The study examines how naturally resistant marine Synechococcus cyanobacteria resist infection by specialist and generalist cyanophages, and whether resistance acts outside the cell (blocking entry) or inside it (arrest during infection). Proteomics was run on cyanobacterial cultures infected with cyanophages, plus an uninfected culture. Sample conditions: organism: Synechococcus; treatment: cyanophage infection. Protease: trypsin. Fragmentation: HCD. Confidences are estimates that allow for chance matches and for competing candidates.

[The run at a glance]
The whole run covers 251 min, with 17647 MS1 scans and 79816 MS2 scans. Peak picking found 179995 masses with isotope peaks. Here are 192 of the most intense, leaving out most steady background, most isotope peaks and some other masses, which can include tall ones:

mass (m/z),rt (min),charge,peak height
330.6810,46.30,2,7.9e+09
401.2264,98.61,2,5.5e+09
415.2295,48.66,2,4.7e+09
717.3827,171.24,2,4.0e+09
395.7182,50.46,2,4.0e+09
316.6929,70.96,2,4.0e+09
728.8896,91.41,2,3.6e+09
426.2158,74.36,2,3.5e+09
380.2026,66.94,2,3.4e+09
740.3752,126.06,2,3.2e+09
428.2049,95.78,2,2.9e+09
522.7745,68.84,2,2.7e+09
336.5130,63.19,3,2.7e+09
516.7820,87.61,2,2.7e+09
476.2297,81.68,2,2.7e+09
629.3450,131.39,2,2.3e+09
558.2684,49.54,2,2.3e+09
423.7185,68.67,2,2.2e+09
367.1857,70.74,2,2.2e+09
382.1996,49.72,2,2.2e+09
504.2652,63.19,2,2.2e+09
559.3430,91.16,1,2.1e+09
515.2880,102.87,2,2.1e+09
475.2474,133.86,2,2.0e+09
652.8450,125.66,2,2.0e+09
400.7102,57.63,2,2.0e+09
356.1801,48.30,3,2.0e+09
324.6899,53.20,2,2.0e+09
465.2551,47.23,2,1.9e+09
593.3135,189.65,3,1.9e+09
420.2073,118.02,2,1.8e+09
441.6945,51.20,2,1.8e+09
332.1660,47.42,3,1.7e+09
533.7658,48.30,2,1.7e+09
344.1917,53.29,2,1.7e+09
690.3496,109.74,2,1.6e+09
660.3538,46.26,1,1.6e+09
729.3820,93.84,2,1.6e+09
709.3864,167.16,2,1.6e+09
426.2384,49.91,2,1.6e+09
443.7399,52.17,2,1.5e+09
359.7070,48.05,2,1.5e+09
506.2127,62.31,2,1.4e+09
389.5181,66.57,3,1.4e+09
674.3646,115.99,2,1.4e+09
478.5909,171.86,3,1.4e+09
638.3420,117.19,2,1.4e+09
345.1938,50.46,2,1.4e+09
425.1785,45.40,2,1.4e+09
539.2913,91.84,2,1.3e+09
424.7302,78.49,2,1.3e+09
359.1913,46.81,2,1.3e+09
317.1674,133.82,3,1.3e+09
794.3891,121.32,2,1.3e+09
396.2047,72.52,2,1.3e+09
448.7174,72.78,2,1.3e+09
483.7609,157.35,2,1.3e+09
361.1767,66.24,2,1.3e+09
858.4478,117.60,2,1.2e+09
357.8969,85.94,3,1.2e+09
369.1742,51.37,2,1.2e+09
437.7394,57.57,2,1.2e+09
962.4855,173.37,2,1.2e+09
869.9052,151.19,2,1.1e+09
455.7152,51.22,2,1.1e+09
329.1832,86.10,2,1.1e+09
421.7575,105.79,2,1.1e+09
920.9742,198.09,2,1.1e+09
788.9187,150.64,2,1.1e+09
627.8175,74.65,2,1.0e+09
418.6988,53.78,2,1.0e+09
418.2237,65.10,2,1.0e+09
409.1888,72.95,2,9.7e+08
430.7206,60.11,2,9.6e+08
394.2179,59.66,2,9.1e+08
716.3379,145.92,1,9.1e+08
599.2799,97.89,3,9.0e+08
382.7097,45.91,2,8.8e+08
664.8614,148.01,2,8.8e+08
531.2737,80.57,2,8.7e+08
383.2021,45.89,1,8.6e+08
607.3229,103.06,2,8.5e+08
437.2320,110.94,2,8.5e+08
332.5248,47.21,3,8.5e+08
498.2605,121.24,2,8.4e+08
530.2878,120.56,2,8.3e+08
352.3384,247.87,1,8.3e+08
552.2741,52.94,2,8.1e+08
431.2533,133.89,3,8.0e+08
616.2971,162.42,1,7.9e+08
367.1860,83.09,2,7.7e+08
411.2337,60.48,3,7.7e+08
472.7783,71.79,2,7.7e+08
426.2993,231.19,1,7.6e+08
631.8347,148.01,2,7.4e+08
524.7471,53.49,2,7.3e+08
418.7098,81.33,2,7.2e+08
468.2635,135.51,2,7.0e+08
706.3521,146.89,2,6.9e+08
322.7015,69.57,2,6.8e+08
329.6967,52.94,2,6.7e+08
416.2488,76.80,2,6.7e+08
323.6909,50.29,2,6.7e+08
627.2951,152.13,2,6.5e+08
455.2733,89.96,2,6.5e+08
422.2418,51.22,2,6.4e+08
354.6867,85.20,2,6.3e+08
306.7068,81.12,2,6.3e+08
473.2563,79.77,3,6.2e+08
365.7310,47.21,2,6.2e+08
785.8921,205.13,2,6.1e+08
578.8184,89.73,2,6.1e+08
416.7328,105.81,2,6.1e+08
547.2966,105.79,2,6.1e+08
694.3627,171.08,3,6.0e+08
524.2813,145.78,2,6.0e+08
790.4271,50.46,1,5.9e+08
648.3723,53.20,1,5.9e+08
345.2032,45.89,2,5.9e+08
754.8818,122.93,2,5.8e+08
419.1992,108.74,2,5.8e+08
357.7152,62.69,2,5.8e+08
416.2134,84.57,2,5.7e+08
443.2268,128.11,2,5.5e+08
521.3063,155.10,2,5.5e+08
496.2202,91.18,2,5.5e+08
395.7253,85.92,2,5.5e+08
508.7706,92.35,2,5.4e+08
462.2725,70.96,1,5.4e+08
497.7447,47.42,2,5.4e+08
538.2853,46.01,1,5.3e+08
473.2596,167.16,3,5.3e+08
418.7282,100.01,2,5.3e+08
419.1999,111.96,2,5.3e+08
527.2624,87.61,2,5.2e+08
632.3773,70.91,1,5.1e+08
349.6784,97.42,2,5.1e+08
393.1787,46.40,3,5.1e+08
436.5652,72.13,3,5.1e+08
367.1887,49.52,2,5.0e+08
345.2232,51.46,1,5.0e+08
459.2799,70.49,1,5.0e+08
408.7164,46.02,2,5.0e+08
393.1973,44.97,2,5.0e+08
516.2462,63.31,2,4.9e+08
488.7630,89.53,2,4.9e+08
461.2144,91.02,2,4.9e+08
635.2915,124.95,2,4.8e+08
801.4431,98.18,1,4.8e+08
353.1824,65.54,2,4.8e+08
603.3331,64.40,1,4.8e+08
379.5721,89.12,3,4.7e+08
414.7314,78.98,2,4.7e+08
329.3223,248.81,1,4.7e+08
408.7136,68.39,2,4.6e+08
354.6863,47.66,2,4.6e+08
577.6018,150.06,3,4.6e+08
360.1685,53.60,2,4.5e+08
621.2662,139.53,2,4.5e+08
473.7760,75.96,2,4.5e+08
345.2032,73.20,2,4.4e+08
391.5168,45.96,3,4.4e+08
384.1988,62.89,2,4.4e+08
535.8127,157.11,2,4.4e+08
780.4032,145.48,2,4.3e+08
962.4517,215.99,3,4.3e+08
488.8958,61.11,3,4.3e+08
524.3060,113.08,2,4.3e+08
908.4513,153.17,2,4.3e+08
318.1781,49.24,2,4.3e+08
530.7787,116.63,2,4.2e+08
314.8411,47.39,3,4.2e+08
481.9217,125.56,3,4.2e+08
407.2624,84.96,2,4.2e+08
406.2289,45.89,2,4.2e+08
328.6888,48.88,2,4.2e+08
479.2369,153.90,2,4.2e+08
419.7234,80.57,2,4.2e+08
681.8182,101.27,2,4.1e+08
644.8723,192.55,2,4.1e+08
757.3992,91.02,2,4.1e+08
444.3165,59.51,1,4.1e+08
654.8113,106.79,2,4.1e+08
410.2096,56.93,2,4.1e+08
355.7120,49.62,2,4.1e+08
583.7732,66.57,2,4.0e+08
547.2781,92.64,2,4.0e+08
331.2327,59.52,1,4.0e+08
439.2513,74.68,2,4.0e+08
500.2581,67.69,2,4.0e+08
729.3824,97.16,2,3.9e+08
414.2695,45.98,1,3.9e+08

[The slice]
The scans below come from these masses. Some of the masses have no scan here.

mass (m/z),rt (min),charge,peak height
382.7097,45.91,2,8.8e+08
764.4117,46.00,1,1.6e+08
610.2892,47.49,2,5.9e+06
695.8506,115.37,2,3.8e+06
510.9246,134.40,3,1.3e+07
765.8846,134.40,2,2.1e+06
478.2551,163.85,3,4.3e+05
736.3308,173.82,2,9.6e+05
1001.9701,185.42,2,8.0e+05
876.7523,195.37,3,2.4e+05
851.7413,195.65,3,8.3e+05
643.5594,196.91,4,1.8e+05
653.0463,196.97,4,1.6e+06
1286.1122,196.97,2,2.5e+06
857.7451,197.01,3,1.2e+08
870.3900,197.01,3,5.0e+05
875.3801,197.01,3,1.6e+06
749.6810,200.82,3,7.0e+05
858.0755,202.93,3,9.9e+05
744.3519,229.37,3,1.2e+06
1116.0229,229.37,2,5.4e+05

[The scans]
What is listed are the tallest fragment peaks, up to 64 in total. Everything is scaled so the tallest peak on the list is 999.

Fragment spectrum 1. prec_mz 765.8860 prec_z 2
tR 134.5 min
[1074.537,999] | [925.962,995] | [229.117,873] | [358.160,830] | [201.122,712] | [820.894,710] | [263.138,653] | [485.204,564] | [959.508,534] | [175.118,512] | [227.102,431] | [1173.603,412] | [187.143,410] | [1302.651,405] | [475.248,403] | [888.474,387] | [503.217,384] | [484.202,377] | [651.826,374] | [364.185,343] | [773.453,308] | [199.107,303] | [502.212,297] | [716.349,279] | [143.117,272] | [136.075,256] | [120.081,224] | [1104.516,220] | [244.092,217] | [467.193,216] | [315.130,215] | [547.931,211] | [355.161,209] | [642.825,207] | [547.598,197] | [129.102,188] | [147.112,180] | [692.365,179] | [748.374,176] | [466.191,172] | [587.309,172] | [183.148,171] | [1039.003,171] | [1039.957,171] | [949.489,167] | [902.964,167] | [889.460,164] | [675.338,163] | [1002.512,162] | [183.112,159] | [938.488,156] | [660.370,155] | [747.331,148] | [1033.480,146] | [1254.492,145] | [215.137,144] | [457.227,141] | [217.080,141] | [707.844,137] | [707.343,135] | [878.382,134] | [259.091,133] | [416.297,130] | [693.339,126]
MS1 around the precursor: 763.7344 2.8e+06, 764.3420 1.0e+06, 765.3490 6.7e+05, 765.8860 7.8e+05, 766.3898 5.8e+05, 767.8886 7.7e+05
Annotation: 175.118 is y1 | 416.297 is y3 | 660.370 is y5 | 773.453 is y6 | 888.474 is y7 | 959.508 is y8 | 1074.537 is y9 | 1173.603 is y10 | 587.309 is y10(2+) | 1302.651 is y11 | 651.826 is y11(2+) | 716.349 is y12(2+) | 229.117 is b2 | 358.160 is b3 | 457.227 is b4 | 642.825 is y11-H2O(2+) | 707.343 is y12-H2O(2+) | 707.844 is y12-NH3(2+) | 201.122 is a2
Sequence: VEEVDADLEDLKR
Estimated probability: 0.99

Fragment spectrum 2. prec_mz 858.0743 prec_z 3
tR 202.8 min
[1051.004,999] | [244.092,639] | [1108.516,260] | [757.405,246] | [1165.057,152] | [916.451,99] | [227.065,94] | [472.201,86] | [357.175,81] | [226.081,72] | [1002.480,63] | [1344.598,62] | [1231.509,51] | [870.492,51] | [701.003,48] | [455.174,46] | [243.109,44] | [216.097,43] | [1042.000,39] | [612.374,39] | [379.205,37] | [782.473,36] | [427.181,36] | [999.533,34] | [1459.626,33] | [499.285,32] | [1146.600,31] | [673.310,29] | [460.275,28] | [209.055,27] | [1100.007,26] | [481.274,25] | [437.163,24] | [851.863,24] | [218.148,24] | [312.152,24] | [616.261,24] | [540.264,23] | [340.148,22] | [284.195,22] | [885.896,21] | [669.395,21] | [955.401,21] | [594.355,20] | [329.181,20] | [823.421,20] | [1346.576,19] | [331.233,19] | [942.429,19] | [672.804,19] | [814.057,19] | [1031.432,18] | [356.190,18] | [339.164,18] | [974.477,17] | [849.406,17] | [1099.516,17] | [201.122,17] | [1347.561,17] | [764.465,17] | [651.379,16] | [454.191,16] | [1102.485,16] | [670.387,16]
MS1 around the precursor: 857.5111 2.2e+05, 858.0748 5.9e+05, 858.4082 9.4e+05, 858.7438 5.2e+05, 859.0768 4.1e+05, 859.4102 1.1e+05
Annotation: 218.148 is y2 | 331.233 is y3 | 460.275 is y4 | 757.405 is y7 | 379.205 is y7(2+) | 870.492 is y8 | 999.533 is y9 | 1146.600 is y10 | 823.421 is y14(2+) | 916.451 is y16(2+) | 1002.480 is y18(2+) | 1051.004 is y19(2+) | 1108.516 is y20(2+) | 1165.057 is y21(2+) | 244.092 is b2 | 357.175 is b3 | 472.201 is b4 | 851.863 is b15(2+) | 201.122 is y2-NH3 | 1042.000 is y19-H2O(2+) | 1099.516 is y20-H2O(2+) | 1100.007 is y20-NH3(2+) | 226.081 is b2-H2O | 227.065 is b2-NH3 | 339.164 is b3-H2O | 340.148 is b3-NH3 | 454.191 is b4-H2O | 455.174 is b4-NH3 | 216.097 is a2 | 329.181 is a3 | 427.181 is int PAEE | 540.264 is int PAEEL
Sequence: N[Deamidated]QIDPGDGEDRDLFELPAEELAK
Estimated probability: 0.75
Next best: NQ[Deamidated]IDPGDGEDRDLFELPAEELAK (confidence 0.25)

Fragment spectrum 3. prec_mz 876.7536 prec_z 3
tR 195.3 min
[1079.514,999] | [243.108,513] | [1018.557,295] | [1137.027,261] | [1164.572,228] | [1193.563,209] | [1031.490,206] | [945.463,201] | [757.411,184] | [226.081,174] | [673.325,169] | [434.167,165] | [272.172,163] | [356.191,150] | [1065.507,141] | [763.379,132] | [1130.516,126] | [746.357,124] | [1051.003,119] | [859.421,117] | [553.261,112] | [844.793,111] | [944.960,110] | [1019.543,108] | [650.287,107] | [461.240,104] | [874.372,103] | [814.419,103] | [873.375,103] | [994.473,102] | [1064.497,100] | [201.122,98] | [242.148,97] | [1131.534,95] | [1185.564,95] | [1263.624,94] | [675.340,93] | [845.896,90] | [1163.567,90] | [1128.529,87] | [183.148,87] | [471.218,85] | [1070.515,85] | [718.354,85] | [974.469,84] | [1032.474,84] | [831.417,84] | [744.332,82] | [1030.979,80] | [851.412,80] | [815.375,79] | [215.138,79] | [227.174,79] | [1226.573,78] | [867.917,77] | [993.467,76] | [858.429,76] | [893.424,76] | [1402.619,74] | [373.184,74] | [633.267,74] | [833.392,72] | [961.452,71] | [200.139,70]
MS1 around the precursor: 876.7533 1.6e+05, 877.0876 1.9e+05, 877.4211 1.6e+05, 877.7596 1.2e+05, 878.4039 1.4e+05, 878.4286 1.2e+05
Annotation: 757.411 is y7 | 944.960 is y16(2+) | 1030.979 is y18(2+) | 1079.514 is y19(2+) | 1137.027 is y20(2+) | 1193.563 is y21(2+) | 243.108 is b2 | 356.191 is b3 | 471.218 is b4 | 200.139 is y2-H2O | 201.122 is y2-NH3 | 814.419 is y14-H2O(2+) | 993.467 is y17-H2O(2+) | 1070.515 is y19-H2O(2+) | 1128.529 is y20-NH3(2+) | 226.081 is b2-NH3 | 945.463 is y16(2+) M+1
Sequence: NQIDPGDGE[Carbamidomethyl]DRDLFELPAEELAK
Estimated probability: 0.10
Next best: NQIDPGDGEDRDLFE[Carbamidomethyl]LPAEELAK (confidence 0.10); NQIDPGDGED[Carbamidomethyl]RDLFELPAEELAK (confidence 0.10); NQIDPGDGEDRD[Carbamidomethyl]LFELPAEELAK (confidence 0.10)

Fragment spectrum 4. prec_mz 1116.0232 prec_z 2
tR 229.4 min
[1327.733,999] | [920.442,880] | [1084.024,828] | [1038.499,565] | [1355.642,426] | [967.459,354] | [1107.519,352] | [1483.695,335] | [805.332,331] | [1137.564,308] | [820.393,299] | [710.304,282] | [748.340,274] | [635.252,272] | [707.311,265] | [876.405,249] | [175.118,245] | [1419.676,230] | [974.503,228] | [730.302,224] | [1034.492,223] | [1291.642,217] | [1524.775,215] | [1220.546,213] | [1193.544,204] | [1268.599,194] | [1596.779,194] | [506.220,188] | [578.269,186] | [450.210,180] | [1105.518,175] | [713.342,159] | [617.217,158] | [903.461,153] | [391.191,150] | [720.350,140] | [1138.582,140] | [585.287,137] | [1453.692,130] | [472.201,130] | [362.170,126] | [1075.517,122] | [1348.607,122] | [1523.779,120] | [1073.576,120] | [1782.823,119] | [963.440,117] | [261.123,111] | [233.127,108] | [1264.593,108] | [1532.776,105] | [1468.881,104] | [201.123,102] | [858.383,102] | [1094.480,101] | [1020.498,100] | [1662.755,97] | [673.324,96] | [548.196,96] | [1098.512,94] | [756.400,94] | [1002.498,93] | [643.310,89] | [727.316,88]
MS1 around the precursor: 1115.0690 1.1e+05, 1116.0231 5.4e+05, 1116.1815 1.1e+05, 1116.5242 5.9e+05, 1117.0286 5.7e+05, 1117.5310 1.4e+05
Annotation: 175.118 is y1 | 450.210 is y4 | 578.269 is y5 | 707.311 is y6 | 820.393 is y7 | 967.459 is y8 | 1038.499 is y9 | 1137.564 is y10 | 1268.599 is y11 | 1355.642 is y12 | 1483.695 is y13 | 1596.779 is y14 | 1782.823 is y16 | 1034.492 is y19(2+) | 261.123 is b2 | 362.170 is b3 | 506.220 is b5 | 748.340 is b7 | 876.405 is b8 | 963.440 is b9 | 1094.480 is b10 | 1193.544 is b11 | 1264.593 is b12 | 643.310 is y6-CH4SO | 756.400 is y7-CH4SO | 903.461 is y8-CH4SO | 974.503 is y9-CH4SO | 1020.498 is y9-H2O | 1291.642 is y12-CH4SO | 1532.776 is y14-CH4SO | 233.127 is a2 | 720.350 is a7 | 1084.024 is prec-CH4SO(2+) | 1107.519 is prec-NH3(2+) | 472.201 is int PTSGE | 585.287 is int PTSGEL
Sequence: YPTSGELQSMVAFLEQGAM[Oxidation]R
Estimated probability: 0.99

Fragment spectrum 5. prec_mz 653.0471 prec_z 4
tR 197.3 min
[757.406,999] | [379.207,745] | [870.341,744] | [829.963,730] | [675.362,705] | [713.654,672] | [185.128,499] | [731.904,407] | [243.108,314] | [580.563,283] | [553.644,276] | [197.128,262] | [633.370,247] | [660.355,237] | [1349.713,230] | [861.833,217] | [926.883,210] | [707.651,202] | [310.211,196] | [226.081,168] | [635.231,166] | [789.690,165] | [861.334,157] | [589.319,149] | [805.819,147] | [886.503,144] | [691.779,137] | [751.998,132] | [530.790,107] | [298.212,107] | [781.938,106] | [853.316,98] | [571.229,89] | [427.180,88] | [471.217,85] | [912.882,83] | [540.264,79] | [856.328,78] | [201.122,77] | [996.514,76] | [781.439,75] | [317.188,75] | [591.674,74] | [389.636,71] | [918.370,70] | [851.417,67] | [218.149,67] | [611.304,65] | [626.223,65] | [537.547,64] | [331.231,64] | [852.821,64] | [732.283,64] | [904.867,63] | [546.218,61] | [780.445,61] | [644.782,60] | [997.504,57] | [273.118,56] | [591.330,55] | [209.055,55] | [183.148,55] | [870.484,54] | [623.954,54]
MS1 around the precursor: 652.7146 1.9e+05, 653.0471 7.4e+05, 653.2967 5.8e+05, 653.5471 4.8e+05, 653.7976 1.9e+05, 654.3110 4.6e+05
Annotation: 218.149 is y2 | 331.231 is y3 | 589.319 is y5 | 660.355 is y6 | 757.406 is y7 | 379.207 is y7(2+) | 870.484 is y8 | 611.304 is y16(3+) | 713.654 is y19(3+) | 751.998 is y20(3+) | 789.690 is y21(3+) | 243.108 is b2 | 471.217 is b4 | 732.283 is b13(2+) | 805.819 is b14(2+) | 870.341 is b15(2+) | 926.883 is b16(2+) | 201.122 is y2-NH3 | 226.081 is b2-NH3 | 861.334 is b15-H2O(2+) | 861.833 is b15-NH3(2+) | 918.370 is b16-NH3(2+) | 185.128 is int LA | 427.180 is int PAEE | 540.264 is int PAEEL
Sequence: NQIDPGDGEDRDLFELPAEELAK and a potassium ion in place of a proton (+37.956 Da), position not fixed by the fragments
Estimated probability: 0.90

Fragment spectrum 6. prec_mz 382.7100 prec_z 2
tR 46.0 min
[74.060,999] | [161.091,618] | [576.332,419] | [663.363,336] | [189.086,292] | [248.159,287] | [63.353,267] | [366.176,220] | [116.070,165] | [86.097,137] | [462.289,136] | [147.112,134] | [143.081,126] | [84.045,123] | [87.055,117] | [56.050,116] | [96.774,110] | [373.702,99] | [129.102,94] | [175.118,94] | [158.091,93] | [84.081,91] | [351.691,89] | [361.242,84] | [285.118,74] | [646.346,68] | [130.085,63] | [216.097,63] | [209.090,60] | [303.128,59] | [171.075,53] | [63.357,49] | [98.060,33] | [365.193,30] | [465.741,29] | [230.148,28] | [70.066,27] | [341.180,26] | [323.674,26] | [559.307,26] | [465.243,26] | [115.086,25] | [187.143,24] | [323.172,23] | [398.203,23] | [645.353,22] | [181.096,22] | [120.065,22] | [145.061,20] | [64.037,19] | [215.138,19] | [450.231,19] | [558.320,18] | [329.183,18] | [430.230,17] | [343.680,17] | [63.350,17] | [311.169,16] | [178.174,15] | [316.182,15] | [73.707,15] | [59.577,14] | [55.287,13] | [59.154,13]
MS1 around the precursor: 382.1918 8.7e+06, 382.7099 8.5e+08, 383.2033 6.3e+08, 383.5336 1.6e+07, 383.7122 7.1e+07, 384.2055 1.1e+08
Annotation: 147.112 is y1 | 248.159 is y2 | 361.242 is y3 | 462.289 is y4 | 576.332 is y5 | 663.363 is y6 | 189.086 is b2 | 303.128 is b3 | 129.102 is y1-H2O | 130.085 is y1-NH3 | 230.148 is y2-H2O | 558.320 is y5-H2O | 559.307 is y5-NH3 | 645.353 is y6-H2O | 323.674 is y6-NH3(2+) | 171.075 is b2-H2O | 285.118 is b3-H2O | 74.060 is a1 | 161.091 is a2 | 373.702 is prec-H2O(2+) | 187.143 is int TI-CO | 215.138 is int TI | 216.097 is int NT | 311.169 is int NTI-H2O | 316.182 is int TIT | 329.183 is int NTI | 430.230 is int NTIT | 84.081 is imm. K-NH3 | 86.097 is imm. L/I | 87.055 is imm. N
Sequence: TSNTITK
Estimated probability: 0.99

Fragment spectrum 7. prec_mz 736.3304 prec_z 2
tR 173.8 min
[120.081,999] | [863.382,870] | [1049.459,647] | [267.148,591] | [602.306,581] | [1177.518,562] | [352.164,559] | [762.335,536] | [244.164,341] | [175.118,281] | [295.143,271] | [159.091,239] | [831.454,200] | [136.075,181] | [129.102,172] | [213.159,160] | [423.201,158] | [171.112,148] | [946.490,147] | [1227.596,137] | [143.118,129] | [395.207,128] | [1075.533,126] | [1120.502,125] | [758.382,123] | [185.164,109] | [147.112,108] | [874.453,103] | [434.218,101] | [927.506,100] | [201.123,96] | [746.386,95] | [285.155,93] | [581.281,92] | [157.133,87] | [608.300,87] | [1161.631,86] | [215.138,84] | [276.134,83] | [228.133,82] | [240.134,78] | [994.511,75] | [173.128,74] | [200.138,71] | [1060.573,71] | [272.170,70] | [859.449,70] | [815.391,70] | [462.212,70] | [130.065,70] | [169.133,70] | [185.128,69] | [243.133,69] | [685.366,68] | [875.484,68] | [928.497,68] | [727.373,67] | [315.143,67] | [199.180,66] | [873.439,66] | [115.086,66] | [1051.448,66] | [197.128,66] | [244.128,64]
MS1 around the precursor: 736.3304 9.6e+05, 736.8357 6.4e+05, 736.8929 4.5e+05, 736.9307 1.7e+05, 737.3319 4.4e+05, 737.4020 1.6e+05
Annotation: 175.118 is y1 | 434.218 is y3 | 602.306 is y5 | 762.335 is y6 | 863.382 is y7 | 1049.459 is y8 | 1120.502 is y9 | 1177.518 is y10 | 295.143 is b2 | 352.164 is b3 | 423.201 is b4 | 267.148 is a2 | 395.207 is a4 | 276.134 is int FGA | 315.143 is int GAW | 462.212 is int FGAW | 120.081 is imm. F | 159.091 is imm. W
Sequence: FFGAWTC[Carbamidomethyl]PAC[Carbamidomethyl]VR
Estimated probability: 0.99

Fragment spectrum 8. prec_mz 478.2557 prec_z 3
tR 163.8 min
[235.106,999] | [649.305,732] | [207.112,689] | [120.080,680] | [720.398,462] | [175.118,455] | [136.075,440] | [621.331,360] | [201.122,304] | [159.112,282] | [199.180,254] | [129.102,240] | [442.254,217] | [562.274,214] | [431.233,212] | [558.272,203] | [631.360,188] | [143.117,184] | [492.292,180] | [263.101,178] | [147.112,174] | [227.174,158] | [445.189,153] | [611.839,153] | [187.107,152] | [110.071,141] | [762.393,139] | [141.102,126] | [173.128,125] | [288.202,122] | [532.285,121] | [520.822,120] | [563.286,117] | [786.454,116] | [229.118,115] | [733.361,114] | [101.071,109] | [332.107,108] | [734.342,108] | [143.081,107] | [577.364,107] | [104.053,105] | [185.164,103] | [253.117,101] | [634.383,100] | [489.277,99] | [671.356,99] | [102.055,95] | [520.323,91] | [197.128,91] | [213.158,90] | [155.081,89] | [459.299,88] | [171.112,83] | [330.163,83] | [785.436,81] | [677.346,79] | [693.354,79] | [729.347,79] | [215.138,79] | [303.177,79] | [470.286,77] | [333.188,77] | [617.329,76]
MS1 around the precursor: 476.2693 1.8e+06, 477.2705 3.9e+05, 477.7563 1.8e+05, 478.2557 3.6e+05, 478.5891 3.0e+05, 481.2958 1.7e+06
Annotation: 175.118 is y1 | 303.177 is y2 | 431.233 is y3 | 562.274 is y4 | 649.305 is y5 | 762.393 is y6 | 227.174 is b2 | 558.272 is b5 | 671.356 is b6 | 199.180 is a2 | 330.163 is int SEL | 332.107 is int DSE | 445.189 is int LDSE | 101.071 is imm. Q | 102.055 is imm. E | 104.053 is imm. M
Sequence: ILDSELLSMQQR
Estimated probability: 0.90

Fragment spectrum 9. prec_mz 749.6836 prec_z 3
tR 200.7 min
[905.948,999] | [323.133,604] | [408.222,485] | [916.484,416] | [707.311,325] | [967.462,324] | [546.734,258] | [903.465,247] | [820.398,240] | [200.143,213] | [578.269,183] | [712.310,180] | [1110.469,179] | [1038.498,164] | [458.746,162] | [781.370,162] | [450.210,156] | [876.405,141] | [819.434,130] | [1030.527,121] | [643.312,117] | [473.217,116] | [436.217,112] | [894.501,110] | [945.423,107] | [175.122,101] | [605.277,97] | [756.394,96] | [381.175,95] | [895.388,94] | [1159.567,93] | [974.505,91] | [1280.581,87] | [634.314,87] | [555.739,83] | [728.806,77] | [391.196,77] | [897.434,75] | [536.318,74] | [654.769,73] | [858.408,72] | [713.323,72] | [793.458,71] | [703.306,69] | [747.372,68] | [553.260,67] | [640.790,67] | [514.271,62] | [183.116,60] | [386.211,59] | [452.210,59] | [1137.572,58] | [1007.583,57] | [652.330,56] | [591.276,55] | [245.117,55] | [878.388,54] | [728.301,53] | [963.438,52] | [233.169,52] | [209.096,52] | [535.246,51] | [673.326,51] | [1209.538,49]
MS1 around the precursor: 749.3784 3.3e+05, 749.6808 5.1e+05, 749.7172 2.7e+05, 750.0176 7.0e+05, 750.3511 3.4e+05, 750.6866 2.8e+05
Compared with scan 4, this peptide measures about 16.00 Da heavier. Recurring here: that scan's b9, y4, y5, y6, y7, y8, y9 and y10. Moved by the same mass: scan 4's b10 to 1110.469, b11 to 1209.538, b12 to 1280.581.
Annotation: 450.210 is y4 | 578.269 is y5 | 707.311 is y6 | 820.398 is y7 | 967.462 is y8 | 1038.498 is y9 | 1137.572 is y10 | 876.405 is b8 | 963.438 is b9 | 1110.469 is b10 | 1209.538 is b11 | 1280.581 is b12 | 386.211 is y4-CH4SO | 514.271 is y5-CH4SO | 643.312 is y6-CH4SO | 756.394 is y7-CH4SO | 903.465 is y8-CH4SO | 974.505 is y9-CH4SO | 945.423 is b9-H2O
Sequence: YPTSGELQSM[Oxidation]VAFLEQGAM[Oxidation]R
Estimated probability: 0.99

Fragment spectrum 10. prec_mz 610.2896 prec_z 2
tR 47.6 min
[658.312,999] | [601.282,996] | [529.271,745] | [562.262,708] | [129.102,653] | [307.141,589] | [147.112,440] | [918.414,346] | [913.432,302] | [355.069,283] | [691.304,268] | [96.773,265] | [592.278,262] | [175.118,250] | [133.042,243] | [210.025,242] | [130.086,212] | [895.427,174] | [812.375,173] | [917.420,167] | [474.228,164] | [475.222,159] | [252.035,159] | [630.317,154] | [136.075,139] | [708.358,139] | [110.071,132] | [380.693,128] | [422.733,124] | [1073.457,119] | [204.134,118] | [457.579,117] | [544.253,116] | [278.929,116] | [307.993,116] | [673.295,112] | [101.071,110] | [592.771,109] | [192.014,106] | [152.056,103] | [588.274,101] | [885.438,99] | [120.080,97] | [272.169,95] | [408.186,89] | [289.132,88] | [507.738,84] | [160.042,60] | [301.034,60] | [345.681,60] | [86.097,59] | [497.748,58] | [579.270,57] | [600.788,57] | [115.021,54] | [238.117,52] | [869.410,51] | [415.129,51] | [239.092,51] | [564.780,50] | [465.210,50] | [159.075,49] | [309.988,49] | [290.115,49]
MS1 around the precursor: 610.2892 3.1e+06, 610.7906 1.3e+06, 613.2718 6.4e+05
Annotation: 147.112 is y1 | 307.141 is y2 | 408.186 is y3 | 465.210 is y4 | 562.262 is y5 | 691.304 is y6 | 529.271 is b5 | 658.312 is b6 | 913.432 is b9 | 1073.457 is b10 | 129.102 is y1-H2O | 130.086 is y1-NH3 | 289.132 is y2-H2O | 290.115 is y2-NH3 | 544.253 is y5-H2O | 673.295 is y6-H2O | 895.427 is b9-H2O | 630.317 is a6 | 885.438 is a9 | 601.282 is prec-H2O(2+) | 159.075 is int TG | 133.042 is imm. C(cam)
Sequence: RVTGDEPGTC[Carbamidomethyl]K
Estimated probability: 0.99

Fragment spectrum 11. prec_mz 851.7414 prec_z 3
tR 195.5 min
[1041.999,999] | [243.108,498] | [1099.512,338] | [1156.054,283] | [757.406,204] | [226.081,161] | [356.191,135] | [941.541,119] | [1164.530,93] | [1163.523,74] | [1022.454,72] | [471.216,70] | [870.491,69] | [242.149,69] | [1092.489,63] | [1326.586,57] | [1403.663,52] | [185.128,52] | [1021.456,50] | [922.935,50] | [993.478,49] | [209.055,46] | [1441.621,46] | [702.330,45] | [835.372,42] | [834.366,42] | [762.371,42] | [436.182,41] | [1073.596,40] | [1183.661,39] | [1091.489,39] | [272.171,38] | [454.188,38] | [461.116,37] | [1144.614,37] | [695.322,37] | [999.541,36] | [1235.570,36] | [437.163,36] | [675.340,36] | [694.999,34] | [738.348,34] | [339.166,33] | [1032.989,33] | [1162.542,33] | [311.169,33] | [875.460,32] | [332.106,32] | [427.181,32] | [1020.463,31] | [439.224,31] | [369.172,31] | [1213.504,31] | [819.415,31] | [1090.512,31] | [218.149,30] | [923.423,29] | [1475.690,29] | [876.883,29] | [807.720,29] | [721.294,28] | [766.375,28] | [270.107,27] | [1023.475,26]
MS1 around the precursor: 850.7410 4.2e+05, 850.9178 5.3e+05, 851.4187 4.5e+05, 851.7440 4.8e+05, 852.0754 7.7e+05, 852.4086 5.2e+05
Annotation: 218.149 is y2 | 757.406 is y7 | 870.491 is y8 | 999.541 is y9 | 993.478 is y18(2+) | 1041.999 is y19(2+) | 1099.512 is y20(2+) | 1156.054 is y21(2+) | 243.108 is b2 | 356.191 is b3 | 471.216 is b4 | 1032.989 is y19-H2O(2+) | 1090.512 is y20-H2O(2+) | 226.081 is b2-NH3 | 339.166 is b3-NH3 | 454.188 is b4-NH3 | 185.128 is int LA | 242.149 is int QI | 270.107 is int DPG | 427.181 is int PAEE
Sequence: NQIDPGDGED[Dehydrated]RDLFELPAEELAK
Estimated probability: 0.10
Next best: NQIDPGDGEDRD[Dehydrated]LFELPAEELAK (confidence 0.10); NQIDPGD[Dehydrated]GEDRDLFELPAEELAK (confidence 0.10); NQIDPGDGE[Dehydrated]DRDLFELPAEELAK (confidence 0.05)

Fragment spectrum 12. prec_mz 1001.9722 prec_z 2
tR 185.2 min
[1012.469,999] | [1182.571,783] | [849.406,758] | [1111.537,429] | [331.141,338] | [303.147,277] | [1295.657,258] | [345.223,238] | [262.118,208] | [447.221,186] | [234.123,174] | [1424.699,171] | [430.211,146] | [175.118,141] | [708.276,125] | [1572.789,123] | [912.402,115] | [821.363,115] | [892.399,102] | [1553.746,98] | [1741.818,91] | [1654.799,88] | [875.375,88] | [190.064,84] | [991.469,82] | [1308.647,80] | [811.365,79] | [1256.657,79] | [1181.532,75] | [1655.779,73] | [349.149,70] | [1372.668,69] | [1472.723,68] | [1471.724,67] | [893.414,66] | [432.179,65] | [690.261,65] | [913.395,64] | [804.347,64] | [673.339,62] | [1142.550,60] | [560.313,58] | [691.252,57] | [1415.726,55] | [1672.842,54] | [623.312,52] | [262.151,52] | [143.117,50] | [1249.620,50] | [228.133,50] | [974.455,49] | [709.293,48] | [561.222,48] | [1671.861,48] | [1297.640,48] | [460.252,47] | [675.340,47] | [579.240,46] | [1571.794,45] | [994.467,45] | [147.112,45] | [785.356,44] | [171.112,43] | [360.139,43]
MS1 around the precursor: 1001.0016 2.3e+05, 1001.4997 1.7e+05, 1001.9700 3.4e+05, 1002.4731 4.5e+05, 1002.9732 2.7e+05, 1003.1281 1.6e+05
Annotation: 175.118 is y1 | 345.223 is y3 | 460.252 is y4 | 623.312 is y5 | 849.406 is y7 | 1012.469 is y8 | 1111.537 is y9 | 1182.571 is y10 | 1295.657 is y11 | 1424.699 is y12 | 1553.746 is y13 | 1654.799 is y14 | 1741.818 is y15 | 262.118 is b2 | 349.149 is b3 | 579.240 is b5 | 708.276 is b6 | 821.363 is b7 | 892.399 is b8 | 991.469 is b9 | 994.467 is y8-H2O | 331.141 is b3-H2O | 561.222 is b5-H2O | 691.252 is b6-NH3 | 875.375 is b8-NH3 | 234.123 is a2 | 143.117 is int AV-CO | 171.112 is int AV | 360.139 is int TEE
Sequence: NFSTEEIAVYPEYDGLR
Estimated probability: 0.99

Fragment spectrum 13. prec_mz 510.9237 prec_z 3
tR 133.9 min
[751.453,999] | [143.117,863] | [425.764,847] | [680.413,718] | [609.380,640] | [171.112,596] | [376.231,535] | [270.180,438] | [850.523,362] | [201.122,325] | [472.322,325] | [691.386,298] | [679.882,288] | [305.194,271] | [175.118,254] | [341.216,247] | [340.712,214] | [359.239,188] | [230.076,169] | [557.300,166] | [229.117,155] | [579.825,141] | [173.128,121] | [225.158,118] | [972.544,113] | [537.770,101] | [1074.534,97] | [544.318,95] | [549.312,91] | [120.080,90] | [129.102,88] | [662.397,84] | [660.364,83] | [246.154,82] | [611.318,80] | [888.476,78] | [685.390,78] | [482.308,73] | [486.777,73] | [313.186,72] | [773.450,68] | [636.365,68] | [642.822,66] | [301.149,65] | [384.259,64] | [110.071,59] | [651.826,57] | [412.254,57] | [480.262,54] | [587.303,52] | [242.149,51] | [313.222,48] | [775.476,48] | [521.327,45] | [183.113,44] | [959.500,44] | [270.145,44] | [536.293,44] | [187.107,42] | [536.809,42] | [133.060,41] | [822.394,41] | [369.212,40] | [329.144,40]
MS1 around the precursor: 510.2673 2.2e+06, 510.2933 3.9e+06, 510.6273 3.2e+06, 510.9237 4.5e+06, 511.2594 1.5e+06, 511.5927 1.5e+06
Same neutral mass as scan 1, at another charge. Shared peaks include scan 1's y1, y5, y6, y7, y8, y9, y10(2+) and y11(2+).
Annotation: 175.118 is y1 | 660.364 is y5 | 773.450 is y6 | 888.476 is y7 | 959.500 is y8 | 480.262 is y8(2+) | 1074.534 is y9 | 537.770 is y9(2+) | 587.303 is y10(2+) | 651.826 is y11(2+) | 229.117 is b2 | 642.822 is y11-H2O(2+) | 201.122 is a2
Sequence: VEEVDADLEDLKR
Estimated probability: 0.90
Probable second peptide in the scan: DGGVFQQLR [z=2] - 230.076 is b3 | 329.144 is b4 | 544.318 is y4 | 691.386 is y5

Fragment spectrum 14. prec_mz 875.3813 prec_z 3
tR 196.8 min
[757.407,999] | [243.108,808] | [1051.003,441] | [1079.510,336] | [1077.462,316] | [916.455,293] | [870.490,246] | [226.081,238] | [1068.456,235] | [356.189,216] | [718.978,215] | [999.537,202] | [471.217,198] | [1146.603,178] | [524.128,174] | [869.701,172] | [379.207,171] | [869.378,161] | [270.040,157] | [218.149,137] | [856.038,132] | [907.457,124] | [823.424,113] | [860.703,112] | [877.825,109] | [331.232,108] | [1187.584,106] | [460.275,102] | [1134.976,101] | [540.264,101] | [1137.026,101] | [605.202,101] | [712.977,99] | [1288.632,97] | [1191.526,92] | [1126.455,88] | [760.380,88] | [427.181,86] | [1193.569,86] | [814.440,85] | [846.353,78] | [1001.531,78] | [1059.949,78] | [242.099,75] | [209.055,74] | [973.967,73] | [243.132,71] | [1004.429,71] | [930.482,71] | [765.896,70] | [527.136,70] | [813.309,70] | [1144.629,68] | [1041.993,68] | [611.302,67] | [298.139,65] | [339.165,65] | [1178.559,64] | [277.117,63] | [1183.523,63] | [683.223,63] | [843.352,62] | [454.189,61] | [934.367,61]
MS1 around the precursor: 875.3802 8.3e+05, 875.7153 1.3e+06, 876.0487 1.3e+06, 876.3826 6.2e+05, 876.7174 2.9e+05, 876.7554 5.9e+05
Relative to scan 5, this peptide measures about 14.96 Da heavier. Recurring here: that scan's b2, y2, y3, y7, y7(2+) and y8. Shifted by that mass, divided by the ion's charge: scan 5's b14(2+) to 813.309, b15(2+) to 877.825, b16(2+) to 934.367.
Annotation: 218.149 is y2 | 331.232 is y3 | 460.275 is y4 | 757.407 is y7 | 379.207 is y7(2+) | 870.490 is y8 | 999.537 is y9 | 1146.603 is y10 | 823.424 is y14(2+) | 916.455 is y16(2+) | 973.967 is y17(2+) | 1051.003 is y19(2+) | 1134.976 is y20(2+) | 243.108 is b2 | 356.189 is b3 | 524.128 is b4 | 683.223 is b12(2+) | 813.309 is b14(2+) | 877.825 is b15(2+) | 934.367 is b16(2+) | 907.457 is y16-H2O(2+) | 1041.993 is y19-H2O(2+) | 1126.455 is y20-NH3(2+) | 226.081 is b2-NH3 | 339.165 is b3-NH3 | 869.378 is prec-H2O(3+) | 869.701 is prec-NH3(3+) | 243.132 is int EL | 277.117 is int FE | 298.139 is int PAE | 427.181 is int PAEE | 540.264 is int PAEEL | 611.302 is int PAEELA
Sequence: NQIDPGDGEDRDLFELPAEELAK with an iron(III) ion in place of three protons (+52.911 Da); the site is not settled
Estimated probability: 0.90

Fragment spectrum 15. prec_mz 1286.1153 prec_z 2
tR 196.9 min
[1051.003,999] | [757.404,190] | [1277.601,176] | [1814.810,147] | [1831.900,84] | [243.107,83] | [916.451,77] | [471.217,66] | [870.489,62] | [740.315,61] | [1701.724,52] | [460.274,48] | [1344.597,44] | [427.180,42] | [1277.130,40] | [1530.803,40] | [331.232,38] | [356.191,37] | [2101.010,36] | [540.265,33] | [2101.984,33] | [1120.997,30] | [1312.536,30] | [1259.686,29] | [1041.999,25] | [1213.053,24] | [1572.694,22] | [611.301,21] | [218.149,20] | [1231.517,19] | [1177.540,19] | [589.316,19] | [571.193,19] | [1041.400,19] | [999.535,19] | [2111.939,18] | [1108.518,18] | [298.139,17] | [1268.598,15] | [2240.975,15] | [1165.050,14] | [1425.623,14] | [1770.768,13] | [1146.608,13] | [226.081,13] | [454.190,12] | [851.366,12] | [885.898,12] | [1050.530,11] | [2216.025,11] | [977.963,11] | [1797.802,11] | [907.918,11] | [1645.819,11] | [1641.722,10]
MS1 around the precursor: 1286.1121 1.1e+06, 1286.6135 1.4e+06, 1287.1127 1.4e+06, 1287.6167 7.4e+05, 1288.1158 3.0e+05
Compared with scan 5, the neutral mass is about 37.94 Da lighter. Recurring here: that scan's b2, b4, y2, y3, y5, y7 and y8. Moved by the same mass, divided by the ion's charge: that scan's b15(2+) to 851.366, b16(2+) to 907.918.
Annotation: 218.149 is y2 | 331.232 is y3 | 460.274 is y4 | 589.316 is y5 | 757.404 is y7 | 870.489 is y8 | 999.535 is y9 | 1146.608 is y10 | 1259.686 is y11 | 1530.803 is y13 | 1645.819 is y14 | 1831.900 is y16 | 916.451 is y16(2+) | 2101.010 is y19 | 1051.003 is y19(2+) | 2216.025 is y20 | 1108.518 is y20(2+) | 1165.050 is y21(2+) | 243.107 is b2 | 356.191 is b3 | 471.217 is b4 | 740.315 is b7 | 1041.400 is b10 | 1312.536 is b12 | 1425.623 is b13 | 1572.694 is b14 | 1701.724 is b15 | 851.366 is b15(2+) | 1814.810 is b16 | 907.918 is b16(2+) | 2111.939 is b19 | 2240.975 is b20 | 1120.997 is b20(2+) | 1177.540 is b21(2+) | 1213.053 is b22(2+) | 1041.999 is y19-H2O(2+) | 226.081 is b2-NH3 | 454.190 is b4-NH3 | 1797.802 is b16-NH3 | 1277.601 is prec-NH3(2+) | 298.139 is int PAE | 427.180 is int PAEE | 540.265 is int PAEEL | 571.193 is int PGDGED | 611.301 is int PAEELA
Sequence: NQIDPGDGEDRDLFELPAEELAK
Estimated probability: 0.99

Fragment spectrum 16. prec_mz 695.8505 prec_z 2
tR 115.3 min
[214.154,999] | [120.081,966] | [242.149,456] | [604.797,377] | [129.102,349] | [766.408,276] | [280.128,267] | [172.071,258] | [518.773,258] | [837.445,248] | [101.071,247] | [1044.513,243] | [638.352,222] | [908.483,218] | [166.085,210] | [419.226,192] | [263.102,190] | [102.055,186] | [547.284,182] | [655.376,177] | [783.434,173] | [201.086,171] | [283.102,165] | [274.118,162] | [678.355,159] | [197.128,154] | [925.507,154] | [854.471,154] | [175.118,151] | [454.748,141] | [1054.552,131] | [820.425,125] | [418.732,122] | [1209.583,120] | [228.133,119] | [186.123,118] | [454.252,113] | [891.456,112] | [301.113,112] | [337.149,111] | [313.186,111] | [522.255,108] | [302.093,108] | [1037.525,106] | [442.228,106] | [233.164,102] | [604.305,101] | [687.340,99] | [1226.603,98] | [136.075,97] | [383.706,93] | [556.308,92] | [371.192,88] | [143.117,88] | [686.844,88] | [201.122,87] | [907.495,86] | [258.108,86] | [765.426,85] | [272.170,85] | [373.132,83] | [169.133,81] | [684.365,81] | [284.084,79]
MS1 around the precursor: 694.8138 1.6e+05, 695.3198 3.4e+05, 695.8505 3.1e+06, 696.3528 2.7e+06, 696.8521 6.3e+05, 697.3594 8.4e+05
Annotation: 166.085 is y1 | 280.128 is y2 | 337.149 is y3 | 242.149 is b2 | 371.192 is b3 | 556.308 is b4 | 655.376 is b5 | 783.434 is b6 | 854.471 is b7 | 925.507 is b8 | 1054.552 is b9 | 263.102 is y2-NH3 | 638.352 is b5-NH3 | 765.426 is b6-H2O | 766.408 is b6-NH3 | 383.706 is b6-NH3(2+) | 837.445 is b7-NH3 | 418.732 is b7-H2O(2+) | 419.226 is b7-NH3(2+) | 907.495 is b8-H2O | 908.483 is b8-NH3 | 454.252 is b8-H2O(2+) | 454.748 is b8-NH3(2+) | 1037.525 is b9-NH3 | 518.773 is b9-H2O(2+) | 547.284 is b10-H2O(2+) | 604.305 is b11-H2O(2+) | 604.797 is b11-NH3(2+) | 101.071 is a1 | 214.154 is a2 | 686.844 is prec-H2O(2+) | 687.340 is prec-NH3(2+) | 172.071 is int GN | 201.086 is int AE | 228.133 is int VQ | 258.108 is int AEG | 283.102 is int EGN-H2O | 301.113 is int EGN | 102.055 is imm. E | 120.081 is imm. F
Sequence: QIEK[Carbamidomethyl]VQAAEGNF
Estimated probability: 0.85

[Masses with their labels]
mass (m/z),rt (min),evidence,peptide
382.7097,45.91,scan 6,TSNTITK
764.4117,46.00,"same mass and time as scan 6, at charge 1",TSNTITK
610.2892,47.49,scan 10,RVTGDEPGTC[Carbamidomethyl]K
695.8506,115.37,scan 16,QIEK[Carbamidomethyl]VQAAEGNF
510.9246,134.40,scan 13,VEEVDADLEDLKR
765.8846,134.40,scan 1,VEEVDADLEDLKR
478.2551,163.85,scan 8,ILDSELLSMQQR
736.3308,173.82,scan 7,FFGAWTC[Carbamidomethyl]PAC[Carbamidomethyl]VR
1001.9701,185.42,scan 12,NFSTEEIAVYPEYDGLR
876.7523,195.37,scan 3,NQIDPGDGE[Carbamidomethyl]DRDLFELPAEELAK (only a guess)
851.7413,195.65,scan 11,NQIDPGDGED[Dehydrated]RDLFELPAEELAK (only a guess)
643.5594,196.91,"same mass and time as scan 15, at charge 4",NQIDPGDGEDRDLFELPAEELAK
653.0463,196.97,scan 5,NQIDPGDGEDRDLFELPAEELAK + a potassium ion in place of a proton (+37.956 Da) (site open)
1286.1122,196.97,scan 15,NQIDPGDGEDRDLFELPAEELAK
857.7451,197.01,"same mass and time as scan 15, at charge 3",NQIDPGDGEDRDLFELPAEELAK
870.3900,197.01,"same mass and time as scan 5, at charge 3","NQIDPGDGEDRDLFELPAEELAK, carrying a potassium ion in place of a proton (+37.956 Da) at an undetermined site"
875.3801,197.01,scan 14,"NQIDPGDGEDRDLFELPAEELAK, carrying an iron(III) ion in place of three protons (+52.911 Da) at an undetermined site"
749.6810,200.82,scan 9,YPTSGELQSM[Oxidation]VAFLEQGAM[Oxidation]R
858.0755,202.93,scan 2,N[Deamidated]QIDPGDGEDRDLFELPAEELAK (site uncertain)
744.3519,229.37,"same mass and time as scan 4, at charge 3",YPTSGELQSMVAFLEQGAM[Oxidation]R
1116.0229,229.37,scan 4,YPTSGELQSMVAFLEQGAM[Oxidation]R